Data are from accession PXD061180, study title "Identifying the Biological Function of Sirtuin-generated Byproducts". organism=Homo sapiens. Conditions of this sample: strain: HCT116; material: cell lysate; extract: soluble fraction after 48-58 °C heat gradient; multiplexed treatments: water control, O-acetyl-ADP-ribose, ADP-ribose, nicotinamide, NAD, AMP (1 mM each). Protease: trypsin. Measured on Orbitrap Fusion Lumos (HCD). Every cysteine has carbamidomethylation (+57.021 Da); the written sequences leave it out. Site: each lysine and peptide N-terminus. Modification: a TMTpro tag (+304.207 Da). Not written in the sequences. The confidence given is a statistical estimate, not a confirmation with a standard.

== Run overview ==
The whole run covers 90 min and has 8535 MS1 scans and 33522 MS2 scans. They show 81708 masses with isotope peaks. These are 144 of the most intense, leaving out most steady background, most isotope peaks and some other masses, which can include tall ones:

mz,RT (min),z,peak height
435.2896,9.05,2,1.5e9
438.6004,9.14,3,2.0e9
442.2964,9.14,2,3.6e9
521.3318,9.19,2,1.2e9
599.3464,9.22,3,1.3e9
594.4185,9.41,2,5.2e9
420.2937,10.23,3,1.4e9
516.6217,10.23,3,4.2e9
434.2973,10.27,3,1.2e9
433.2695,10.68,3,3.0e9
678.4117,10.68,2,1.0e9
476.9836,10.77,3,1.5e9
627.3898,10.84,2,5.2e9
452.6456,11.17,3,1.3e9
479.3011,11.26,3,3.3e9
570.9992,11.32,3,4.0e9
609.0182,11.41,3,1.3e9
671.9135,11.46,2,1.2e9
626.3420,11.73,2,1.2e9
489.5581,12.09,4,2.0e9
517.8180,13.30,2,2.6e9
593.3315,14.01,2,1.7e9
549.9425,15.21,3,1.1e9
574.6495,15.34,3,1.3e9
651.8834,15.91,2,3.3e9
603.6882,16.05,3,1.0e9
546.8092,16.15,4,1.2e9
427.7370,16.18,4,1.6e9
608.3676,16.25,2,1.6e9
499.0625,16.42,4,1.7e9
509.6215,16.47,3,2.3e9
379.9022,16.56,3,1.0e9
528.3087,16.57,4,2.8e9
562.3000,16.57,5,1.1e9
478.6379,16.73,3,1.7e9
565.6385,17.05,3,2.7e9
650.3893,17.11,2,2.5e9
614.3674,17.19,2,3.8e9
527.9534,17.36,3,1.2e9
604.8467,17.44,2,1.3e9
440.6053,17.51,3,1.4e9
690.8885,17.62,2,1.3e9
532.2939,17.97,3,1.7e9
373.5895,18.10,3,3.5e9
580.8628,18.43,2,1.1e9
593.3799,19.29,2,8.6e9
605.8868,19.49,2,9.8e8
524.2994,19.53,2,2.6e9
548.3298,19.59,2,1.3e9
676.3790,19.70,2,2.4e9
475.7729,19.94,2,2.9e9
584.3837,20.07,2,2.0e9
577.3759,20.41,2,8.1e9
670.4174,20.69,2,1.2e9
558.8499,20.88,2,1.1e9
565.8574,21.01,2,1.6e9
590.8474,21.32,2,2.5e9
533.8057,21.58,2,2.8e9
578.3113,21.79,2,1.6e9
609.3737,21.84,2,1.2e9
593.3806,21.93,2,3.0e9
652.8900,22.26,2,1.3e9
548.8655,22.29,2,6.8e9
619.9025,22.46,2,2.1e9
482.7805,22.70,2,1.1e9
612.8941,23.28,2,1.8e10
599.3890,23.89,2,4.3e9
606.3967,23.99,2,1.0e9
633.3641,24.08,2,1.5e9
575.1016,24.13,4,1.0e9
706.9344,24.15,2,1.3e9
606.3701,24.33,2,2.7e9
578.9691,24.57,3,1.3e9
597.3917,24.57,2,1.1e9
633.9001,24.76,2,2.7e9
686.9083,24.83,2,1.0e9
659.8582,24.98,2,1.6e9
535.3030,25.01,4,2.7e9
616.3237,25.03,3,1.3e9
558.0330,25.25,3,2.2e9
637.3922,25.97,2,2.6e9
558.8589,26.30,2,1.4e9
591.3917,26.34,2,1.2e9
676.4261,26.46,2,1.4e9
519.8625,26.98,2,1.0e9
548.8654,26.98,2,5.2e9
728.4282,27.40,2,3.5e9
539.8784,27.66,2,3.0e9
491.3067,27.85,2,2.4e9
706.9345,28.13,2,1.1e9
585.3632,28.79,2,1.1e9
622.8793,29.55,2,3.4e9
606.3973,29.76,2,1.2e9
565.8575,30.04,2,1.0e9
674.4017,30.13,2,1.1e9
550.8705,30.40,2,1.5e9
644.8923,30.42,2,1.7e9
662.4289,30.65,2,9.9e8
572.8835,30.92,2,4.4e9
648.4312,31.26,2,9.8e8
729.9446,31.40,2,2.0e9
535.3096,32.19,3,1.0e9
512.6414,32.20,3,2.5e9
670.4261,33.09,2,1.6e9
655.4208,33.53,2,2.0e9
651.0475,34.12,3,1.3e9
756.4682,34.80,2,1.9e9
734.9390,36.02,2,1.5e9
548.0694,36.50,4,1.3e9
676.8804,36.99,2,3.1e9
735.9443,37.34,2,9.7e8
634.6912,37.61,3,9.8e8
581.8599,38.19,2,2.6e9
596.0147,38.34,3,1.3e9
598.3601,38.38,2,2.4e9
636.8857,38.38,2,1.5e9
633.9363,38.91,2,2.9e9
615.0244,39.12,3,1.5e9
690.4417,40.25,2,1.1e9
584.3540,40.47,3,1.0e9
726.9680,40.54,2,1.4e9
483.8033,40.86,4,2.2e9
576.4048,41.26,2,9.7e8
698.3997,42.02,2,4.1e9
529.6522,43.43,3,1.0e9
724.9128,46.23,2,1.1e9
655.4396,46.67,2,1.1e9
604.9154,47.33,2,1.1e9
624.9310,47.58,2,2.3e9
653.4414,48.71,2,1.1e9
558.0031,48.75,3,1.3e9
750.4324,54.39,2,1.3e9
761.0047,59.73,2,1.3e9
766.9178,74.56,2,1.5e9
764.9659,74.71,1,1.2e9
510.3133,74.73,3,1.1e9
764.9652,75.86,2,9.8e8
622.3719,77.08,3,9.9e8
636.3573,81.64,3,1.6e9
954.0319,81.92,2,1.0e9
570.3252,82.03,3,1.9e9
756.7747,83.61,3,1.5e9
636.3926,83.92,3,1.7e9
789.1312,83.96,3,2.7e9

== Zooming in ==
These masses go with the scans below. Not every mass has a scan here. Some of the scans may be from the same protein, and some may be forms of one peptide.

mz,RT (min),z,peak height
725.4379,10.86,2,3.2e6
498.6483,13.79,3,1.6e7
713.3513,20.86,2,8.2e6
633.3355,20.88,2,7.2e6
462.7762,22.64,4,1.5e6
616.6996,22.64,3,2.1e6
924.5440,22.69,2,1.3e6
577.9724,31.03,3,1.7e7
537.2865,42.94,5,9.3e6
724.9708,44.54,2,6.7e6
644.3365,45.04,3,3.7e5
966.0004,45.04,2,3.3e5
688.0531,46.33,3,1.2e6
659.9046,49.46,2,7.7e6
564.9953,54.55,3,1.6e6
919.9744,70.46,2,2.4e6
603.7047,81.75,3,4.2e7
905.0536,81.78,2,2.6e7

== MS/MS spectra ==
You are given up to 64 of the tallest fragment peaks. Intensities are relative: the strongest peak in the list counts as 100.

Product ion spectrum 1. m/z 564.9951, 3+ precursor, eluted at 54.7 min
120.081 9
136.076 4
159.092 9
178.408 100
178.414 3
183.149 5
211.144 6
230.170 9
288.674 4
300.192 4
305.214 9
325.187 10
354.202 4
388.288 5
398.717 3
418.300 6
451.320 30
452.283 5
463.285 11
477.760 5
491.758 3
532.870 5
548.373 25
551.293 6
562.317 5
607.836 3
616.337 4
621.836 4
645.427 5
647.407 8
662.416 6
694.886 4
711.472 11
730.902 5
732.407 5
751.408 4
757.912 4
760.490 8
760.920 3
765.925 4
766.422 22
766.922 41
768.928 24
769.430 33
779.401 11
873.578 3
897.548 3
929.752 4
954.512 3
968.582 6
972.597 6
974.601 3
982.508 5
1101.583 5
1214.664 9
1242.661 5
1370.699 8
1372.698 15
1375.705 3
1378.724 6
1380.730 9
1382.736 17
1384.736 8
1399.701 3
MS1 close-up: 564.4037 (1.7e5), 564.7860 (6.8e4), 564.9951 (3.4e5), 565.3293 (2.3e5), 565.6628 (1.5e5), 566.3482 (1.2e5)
Top candidate: RDGYWFLK (very likely)
Source protein: Disks large-associated protein 4 (DLGAP4, Q9Y2H0)
Fragment assignments: 451.320 = y1, 711.472 = y3, 897.548 = y4, 288.674 = b2++, 398.717 = b4++, 982.508 = b5, 491.758 = b5++, 1242.661 = b7, 621.836 = b7++, 1214.664 = y7-H2O, 607.836 = y7-H2O++, 616.337 = b3-NH3, 779.401 = b4-NH3, 954.512 = a5, 120.081 = Imm-F, 136.076 = Imm-Y, 159.092 = Imm-W, 305.214 = tag ion

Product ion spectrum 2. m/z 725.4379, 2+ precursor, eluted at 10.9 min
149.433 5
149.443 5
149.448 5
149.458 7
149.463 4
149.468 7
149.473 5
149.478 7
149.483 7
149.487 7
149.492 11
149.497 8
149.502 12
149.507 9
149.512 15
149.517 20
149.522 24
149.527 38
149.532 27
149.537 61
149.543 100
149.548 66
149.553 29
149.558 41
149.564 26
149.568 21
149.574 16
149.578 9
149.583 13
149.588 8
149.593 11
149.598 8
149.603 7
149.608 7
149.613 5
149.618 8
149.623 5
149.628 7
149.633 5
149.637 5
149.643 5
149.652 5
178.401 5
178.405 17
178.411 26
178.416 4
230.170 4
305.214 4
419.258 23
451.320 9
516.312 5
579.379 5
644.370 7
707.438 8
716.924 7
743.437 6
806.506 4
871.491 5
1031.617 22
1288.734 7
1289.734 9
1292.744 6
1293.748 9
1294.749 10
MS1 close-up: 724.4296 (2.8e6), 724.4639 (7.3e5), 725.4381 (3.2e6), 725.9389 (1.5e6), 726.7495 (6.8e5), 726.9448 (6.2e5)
Top candidate: NPQVQQK (very likely)
Source protein: 1,25-dihydroxyvitamin D(3) 24-hydroxylase, mitochondrial (CYP24A1, Q07973)
Fragment assignments: 451.320 = y1, 579.379 = y2, 707.438 = y3, 806.506 = y4, 1031.617 = y6, 419.258 = b1, 516.312 = b2, 644.370 = b3, 743.437 = b4, 871.491 = b5, 716.924 = precursor-NH3++, 305.214 = tag ion

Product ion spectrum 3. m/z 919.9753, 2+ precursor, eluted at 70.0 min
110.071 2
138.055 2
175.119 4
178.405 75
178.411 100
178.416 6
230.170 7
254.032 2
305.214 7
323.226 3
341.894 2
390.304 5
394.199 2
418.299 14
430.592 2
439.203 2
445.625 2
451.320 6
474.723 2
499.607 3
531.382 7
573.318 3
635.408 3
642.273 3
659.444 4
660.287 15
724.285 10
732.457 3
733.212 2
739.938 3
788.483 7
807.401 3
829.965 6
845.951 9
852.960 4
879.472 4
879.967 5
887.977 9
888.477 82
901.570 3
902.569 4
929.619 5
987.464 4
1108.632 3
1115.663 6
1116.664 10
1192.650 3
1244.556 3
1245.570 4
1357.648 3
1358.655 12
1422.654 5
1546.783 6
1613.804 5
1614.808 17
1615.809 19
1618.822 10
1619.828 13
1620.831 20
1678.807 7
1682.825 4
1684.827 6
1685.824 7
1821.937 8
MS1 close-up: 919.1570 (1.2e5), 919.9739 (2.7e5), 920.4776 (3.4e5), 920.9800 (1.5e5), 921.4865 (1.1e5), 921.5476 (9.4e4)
Top candidate: LLQEIVDQCM[Oxidation]NR (very likely)
Source protein: Serine palmitoyltransferase 1 (SPTLC1, O15269)
Fragment assignments: 175.119 = y1, 724.285 = y5, 418.299 = b1, 531.382 = b2, 659.444 = b3, 788.483 = b4, 901.570 = b5, 1115.663 = b7, 660.287 = y5-CH4SO, 987.464 = y8-CH4SO, 1357.648 = y11-CH4SO, 390.304 = a1, 887.977 = precursor-CH4SO++, 305.214 = tag ion

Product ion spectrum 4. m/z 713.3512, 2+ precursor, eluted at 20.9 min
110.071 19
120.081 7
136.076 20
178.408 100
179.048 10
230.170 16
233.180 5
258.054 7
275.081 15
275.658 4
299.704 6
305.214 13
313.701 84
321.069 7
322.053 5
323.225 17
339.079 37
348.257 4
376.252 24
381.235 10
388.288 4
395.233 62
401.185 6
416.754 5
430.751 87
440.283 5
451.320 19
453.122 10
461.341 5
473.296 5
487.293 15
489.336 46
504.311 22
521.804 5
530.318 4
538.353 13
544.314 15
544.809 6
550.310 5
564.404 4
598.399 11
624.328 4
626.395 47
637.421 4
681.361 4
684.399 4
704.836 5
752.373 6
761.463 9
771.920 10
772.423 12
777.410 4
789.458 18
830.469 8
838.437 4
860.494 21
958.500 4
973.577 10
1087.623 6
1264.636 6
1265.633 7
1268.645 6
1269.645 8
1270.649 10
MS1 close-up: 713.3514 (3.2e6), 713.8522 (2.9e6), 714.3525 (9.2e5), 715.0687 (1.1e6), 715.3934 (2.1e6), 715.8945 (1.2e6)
Top candidate: AIHYALNCC (near certain)
Source protein: CD9 antigen (CD9, P21926)
Fragment assignments: 179.048 = y1, 339.079 = y2, 453.122 = y3, 376.252 = b1, 489.336 = b2, 626.395 = b3, 789.458 = b4, 395.233 = b4++, 860.494 = b5, 430.751 = b5++, 973.577 = b6, 487.293 = b6++, 1087.623 = b7, 544.314 = b7++, 624.328 = b8++, 321.069 = y2-H2O, 348.257 = a1, 461.341 = a2, 598.399 = a3, 761.463 = a4, 704.836 = precursor-NH3++, 275.081 = int NC, 110.071 = Imm-H, 136.076 = Imm-Y, 305.214 = tag ion

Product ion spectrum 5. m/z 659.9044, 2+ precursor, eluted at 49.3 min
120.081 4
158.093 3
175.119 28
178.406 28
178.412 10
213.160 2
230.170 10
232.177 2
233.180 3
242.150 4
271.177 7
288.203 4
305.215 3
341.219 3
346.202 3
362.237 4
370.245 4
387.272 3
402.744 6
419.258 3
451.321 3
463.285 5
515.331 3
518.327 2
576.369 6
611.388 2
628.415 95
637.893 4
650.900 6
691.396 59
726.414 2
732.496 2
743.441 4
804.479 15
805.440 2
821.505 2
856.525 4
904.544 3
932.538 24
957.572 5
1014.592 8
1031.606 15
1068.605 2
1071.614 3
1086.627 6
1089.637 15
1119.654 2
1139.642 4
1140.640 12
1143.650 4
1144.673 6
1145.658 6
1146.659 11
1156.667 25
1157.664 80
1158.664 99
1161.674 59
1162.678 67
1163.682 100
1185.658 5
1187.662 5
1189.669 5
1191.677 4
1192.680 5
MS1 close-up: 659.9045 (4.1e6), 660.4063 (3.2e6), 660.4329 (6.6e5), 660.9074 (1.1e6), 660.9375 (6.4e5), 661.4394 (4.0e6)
Top candidate: GTLDLQVIR (near certain)
Source protein: Spindlin interactor and repressor of chromatin-binding protein (SPINDOC, Q9BUA3)
Fragment assignments: 175.119 = y1, 288.203 = y2, 387.272 = y3, 515.331 = y4, 628.415 = y5, 743.441 = y6, 856.525 = y7, 957.572 = y8, 362.237 = b1, 463.285 = b2, 576.369 = b3, 691.396 = b4, 804.479 = b5, 932.538 = b6, 1031.606 = b7, 158.093 = y1-NH3, 271.177 = y2-NH3, 370.245 = y3-NH3, 611.388 = y5-NH3, 726.414 = y6-NH3, 904.544 = a6, 650.900 = precursor-H2O++, 341.219 = int LQV, 305.215 = tag ion

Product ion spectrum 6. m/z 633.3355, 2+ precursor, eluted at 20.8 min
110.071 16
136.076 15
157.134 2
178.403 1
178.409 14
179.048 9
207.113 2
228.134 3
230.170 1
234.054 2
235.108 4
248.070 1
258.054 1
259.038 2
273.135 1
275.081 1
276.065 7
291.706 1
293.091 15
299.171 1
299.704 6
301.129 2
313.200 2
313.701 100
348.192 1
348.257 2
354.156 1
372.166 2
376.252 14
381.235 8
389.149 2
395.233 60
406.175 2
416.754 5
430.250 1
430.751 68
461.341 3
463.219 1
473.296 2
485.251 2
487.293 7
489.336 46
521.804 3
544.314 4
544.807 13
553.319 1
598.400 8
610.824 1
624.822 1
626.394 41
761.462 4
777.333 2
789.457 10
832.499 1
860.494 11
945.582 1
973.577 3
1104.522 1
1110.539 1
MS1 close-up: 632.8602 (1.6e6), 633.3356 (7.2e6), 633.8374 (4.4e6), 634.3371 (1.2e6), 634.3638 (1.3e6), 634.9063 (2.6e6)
Against scan 4, this peptide measures about 160.03 Da lighter. The two peak together, so the shorter may have broken off the longer in the ion source. Recurring here: that scan's b4, b4++, b5, b5++, b6, b6++, b7++ and y1. Moved by the same mass: that scan's y3 to 293.091 (y2 here).
Top candidate: AIHYALNC (near certain)
Source protein: CD9 antigen (CD9, P21926)
Fragment assignments: 179.048 = y1, 293.091 = y2, 406.175 = y3, 777.333 = y6, 376.252 = b1, 489.336 = b2, 626.394 = b3, 789.457 = b4, 395.233 = b4++, 860.494 = b5, 430.751 = b5++, 973.577 = b6, 487.293 = b6++, 544.314 = b7++, 275.081 = y2-H2O, 276.065 = y2-NH3, 389.149 = y3-NH3, 348.257 = a1, 461.341 = a2, 598.400 = a3, 761.462 = a4, 832.499 = a5, 945.582 = a6, 624.822 = precursor-NH3++, 207.113 = int YA-CO, 228.134 = int LN, 235.108 = int YA, 273.135 = int HY-CO, 299.171 = int ALN, 301.129 = int HY, 348.192 = int YAL, 372.166 = int HYA, 485.251 = int IHYA, 110.071 = Imm-H, 136.076 = Imm-Y

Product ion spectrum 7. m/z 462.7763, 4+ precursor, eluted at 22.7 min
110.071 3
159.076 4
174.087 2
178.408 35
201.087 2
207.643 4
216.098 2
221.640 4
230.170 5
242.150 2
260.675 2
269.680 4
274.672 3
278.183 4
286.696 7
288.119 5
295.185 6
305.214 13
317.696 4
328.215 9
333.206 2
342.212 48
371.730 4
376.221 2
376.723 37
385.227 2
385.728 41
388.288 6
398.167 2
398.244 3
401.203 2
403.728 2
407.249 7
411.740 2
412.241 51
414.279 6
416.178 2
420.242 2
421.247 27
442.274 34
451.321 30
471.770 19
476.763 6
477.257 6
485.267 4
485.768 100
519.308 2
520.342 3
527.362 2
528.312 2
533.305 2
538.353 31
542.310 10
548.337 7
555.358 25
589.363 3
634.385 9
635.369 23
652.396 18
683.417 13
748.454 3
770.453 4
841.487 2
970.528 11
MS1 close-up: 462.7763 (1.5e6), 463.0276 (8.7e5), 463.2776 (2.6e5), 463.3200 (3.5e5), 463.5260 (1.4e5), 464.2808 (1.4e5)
Top candidate: HLQSAELLNSK (near certain)
Source protein: BAR/IMD domain-containing adapter protein 2-like 1 (BAIAP2L1, Q9UHR4)
Fragment assignments: 451.321 = y1, 538.353 = y2, 269.680 = y2++, 652.396 = y3, 442.274 = b1, 221.640 = b1++, 555.358 = b2, 278.183 = b2++, 683.417 = b3, 342.212 = b3++, 770.453 = b4, 385.728 = b4++, 841.487 = b5, 421.247 = b5++, 970.528 = b6, 485.768 = b6++, 542.310 = b7++, 520.342 = y2-H2O, 260.675 = y2-H2O++, 634.385 = y3-H2O, 635.369 = y3-NH3, 317.696 = y3-H2O++, 748.454 = y4-NH3, 333.206 = b3-H2O++, 376.723 = b4-H2O++, 412.241 = b5-H2O++, 476.763 = b6-H2O++, 477.257 = b6-NH3++, 533.305 = b7-H2O++, 414.279 = a1, 527.362 = a2, 159.076 = int SA, 201.087 = int AE, 216.098 = int QS, 242.150 = int LQ, 288.119 = int SAE, 401.203 = int SAEL, 416.178 = int QSAE, 110.071 = Imm-H, 305.214 = tag ion

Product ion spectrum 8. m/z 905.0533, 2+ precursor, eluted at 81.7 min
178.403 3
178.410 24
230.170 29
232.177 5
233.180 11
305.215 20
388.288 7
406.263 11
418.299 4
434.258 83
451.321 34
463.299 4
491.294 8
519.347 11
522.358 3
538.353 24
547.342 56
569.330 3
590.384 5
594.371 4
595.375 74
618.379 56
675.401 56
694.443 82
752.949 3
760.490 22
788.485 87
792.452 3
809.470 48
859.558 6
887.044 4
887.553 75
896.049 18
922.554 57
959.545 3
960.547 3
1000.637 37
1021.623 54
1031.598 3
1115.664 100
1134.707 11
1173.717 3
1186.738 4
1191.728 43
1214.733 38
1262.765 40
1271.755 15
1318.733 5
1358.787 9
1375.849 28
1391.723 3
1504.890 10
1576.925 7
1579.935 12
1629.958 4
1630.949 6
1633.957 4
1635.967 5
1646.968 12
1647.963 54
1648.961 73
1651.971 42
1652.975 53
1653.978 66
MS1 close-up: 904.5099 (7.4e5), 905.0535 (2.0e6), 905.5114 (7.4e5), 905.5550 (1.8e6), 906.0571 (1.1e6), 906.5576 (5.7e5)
Top candidate: EIAGIVLDVGSK (near certain)
Source protein: Quinone oxidoreductase-like protein 1 (CRYZL1, O95825)
Fragment assignments: 451.321 = y1, 538.353 = y2, 595.375 = y3, 694.443 = y4, 809.470 = y5, 922.554 = y6, 1021.623 = y7, 1134.707 = y8, 1191.728 = y9, 1262.765 = y10, 1375.849 = y11, 434.258 = b1, 547.342 = b2, 618.379 = b3, 675.401 = b4, 788.485 = b5, 887.553 = b6, 1000.637 = b7, 1115.664 = b8, 1214.733 = b9, 1271.755 = b10, 1358.787 = b11, 1173.717 = y9-H2O, 406.263 = a1, 519.347 = a2, 590.384 = a3, 760.490 = a5, 859.558 = a6, 1186.738 = a9, 896.049 = precursor-H2O++, 305.215 = tag ion

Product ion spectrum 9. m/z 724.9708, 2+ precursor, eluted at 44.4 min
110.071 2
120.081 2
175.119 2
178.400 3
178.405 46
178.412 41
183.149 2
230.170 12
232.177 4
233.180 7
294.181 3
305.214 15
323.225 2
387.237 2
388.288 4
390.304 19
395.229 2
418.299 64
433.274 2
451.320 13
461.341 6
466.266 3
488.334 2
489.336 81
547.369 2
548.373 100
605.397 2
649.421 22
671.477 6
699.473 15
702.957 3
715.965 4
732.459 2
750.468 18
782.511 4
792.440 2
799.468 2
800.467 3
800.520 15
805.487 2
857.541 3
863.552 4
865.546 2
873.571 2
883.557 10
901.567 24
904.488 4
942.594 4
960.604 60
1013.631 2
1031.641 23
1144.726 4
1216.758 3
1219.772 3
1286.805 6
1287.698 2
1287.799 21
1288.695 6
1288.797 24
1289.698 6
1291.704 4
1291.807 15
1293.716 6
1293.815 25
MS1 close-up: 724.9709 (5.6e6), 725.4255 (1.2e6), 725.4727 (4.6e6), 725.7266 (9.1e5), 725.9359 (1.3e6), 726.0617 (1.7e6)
Top candidate: LAPLTTPK (near certain)
Source protein: Specifically androgen-regulated gene protein (SARG, Q9BW04)
Fragment assignments: 451.320 = y1, 548.373 = y2, 649.421 = y3, 750.468 = y4, 863.552 = y5, 960.604 = y6, 1031.641 = y7, 418.299 = b1, 489.336 = b2, 699.473 = b4, 800.520 = b5, 901.567 = b6, 732.459 = y4-H2O, 942.594 = y6-H2O, 1013.631 = y7-H2O, 782.511 = b5-H2O, 883.557 = b6-H2O, 390.304 = a1, 461.341 = a2, 671.477 = a4, 873.571 = a6, 715.965 = precursor-H2O++, 305.214 = tag ion

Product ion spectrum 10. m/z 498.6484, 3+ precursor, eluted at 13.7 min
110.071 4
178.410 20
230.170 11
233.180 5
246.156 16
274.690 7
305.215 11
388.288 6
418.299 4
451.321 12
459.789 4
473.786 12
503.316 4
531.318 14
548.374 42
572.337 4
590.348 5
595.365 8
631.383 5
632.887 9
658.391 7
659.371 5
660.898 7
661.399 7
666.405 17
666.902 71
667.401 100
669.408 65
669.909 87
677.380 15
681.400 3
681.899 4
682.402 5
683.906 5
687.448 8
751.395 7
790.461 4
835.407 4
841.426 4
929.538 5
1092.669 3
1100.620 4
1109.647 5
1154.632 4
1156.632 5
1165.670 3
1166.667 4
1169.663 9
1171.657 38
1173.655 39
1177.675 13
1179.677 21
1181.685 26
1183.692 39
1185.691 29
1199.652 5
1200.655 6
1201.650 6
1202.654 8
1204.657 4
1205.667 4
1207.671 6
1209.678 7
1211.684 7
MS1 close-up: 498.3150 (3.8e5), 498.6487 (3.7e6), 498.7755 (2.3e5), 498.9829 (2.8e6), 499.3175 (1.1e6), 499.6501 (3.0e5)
Top candidate: PTSSIRPK (very likely)
Source protein: Specifically androgen-regulated gene protein (SARG, Q9BW04)
Fragment assignments: 451.321 = y1, 548.374 = y2, 274.690 = y2++, 1092.669 = y7, 503.316 = b2, 590.348 = b3, 677.380 = b4, 790.461 = b5, 473.786 = b6++, 687.448 = y3-NH3, 572.337 = b3-H2O, 659.371 = b4-H2O, 929.538 = b6-NH3, 305.215 = tag ion

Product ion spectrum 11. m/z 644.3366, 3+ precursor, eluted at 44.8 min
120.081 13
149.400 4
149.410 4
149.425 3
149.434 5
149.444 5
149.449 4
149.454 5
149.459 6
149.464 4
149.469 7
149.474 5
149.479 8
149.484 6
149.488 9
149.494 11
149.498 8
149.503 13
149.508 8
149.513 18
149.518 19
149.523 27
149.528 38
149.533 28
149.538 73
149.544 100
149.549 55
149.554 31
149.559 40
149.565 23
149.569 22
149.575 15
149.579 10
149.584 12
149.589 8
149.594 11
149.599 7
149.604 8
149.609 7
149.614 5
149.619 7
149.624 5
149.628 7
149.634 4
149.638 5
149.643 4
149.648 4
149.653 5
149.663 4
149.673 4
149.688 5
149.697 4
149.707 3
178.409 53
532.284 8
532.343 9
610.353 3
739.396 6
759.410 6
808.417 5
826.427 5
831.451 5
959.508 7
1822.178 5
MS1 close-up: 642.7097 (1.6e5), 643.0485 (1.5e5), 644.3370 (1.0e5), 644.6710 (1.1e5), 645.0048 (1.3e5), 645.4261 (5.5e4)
Top candidate: GFTESFGAANISQAAR (very likely)
Source protein: General transcription factor 3C polypeptide 1 (GTF3C1, Q12789)
Fragment assignments: 532.284 = y5, 759.410 = y7, 610.353 = b3, 739.396 = b4, 826.427 = b5, 808.417 = b5-H2O, 120.081 = Imm-F

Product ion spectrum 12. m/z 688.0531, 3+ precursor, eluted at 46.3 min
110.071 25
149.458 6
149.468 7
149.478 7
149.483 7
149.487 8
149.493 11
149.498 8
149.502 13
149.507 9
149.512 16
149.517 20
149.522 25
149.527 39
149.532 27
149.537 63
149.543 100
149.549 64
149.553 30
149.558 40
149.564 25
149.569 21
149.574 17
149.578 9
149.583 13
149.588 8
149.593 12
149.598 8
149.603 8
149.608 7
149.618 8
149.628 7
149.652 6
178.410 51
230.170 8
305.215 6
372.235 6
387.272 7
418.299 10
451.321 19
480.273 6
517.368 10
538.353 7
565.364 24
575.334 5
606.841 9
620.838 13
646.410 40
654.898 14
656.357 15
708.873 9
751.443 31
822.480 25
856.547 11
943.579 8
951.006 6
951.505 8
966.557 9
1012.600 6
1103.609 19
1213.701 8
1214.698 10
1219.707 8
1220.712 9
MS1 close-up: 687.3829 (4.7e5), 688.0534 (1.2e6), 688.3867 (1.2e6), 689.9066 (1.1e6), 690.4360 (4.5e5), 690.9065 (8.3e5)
Top candidate: LVEPISCHAWNK (near certain)
Source protein: Actin-related protein 2/3 complex subunit 1B (ARPC1B, O15143)
Fragment assignments: 451.321 = y1, 565.364 = y2, 751.443 = y3, 822.480 = y4, 480.273 = y5++, 708.873 = y9++, 418.299 = b1, 517.368 = b2, 646.410 = b3, 856.547 = b5, 943.579 = b6, 1103.609 = b7, 620.838 = b8++, 656.357 = b9++, 110.071 = Imm-H, 305.215 = tag ion

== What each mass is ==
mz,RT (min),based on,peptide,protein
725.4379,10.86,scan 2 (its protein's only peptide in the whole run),NPQVQQK,CYP24A1 (rests on one peptide)
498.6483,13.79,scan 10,PTSSIRPK,SARG
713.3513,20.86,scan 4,AIHYALNCC,CD9
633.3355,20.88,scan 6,AIHYALNC,CD9
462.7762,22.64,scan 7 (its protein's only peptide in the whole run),HLQSAELLNSK,BAIAP2L1 (rests on one peptide)
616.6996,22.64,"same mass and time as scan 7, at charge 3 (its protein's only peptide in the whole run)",HLQSAELLNSK,BAIAP2L1 (rests on one peptide)
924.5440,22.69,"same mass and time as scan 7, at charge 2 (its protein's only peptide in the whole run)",HLQSAELLNSK,BAIAP2L1 (rests on one peptide)
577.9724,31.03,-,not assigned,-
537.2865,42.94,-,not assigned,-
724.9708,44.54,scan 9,LAPLTTPK,SARG
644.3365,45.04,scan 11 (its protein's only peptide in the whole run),GFTESFGAANISQAAR,GTF3C1 (rests on one peptide)
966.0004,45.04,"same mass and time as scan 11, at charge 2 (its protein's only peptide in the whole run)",GFTESFGAANISQAAR,GTF3C1 (rests on one peptide)
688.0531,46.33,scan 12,LVEPISCHAWNK,ARPC1B
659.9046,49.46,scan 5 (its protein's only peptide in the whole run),GTLDLQVIR,SPINDOC (rests on one peptide)
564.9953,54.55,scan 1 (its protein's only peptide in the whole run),RDGYWFLK,DLGAP4 (rests on one peptide)
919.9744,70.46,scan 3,LLQEIVDQCM[Oxidation]NR,SPTLC1
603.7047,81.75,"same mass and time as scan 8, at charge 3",EIAGIVLDVGSK,CRYZL1
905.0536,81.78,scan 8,EIAGIVLDVGSK,CRYZL1

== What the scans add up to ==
- Scans 4 and 6: 2 peptides of CD9 antigen (CD9, P21926). These scans cover residues 145-153 of its 228 residues.
- Scans 9 and 10: 2 peptides of Specifically androgen-regulated gene protein (SARG, Q9BW04). These scans cover residues 290-297 and 370-377 of its 601 residues.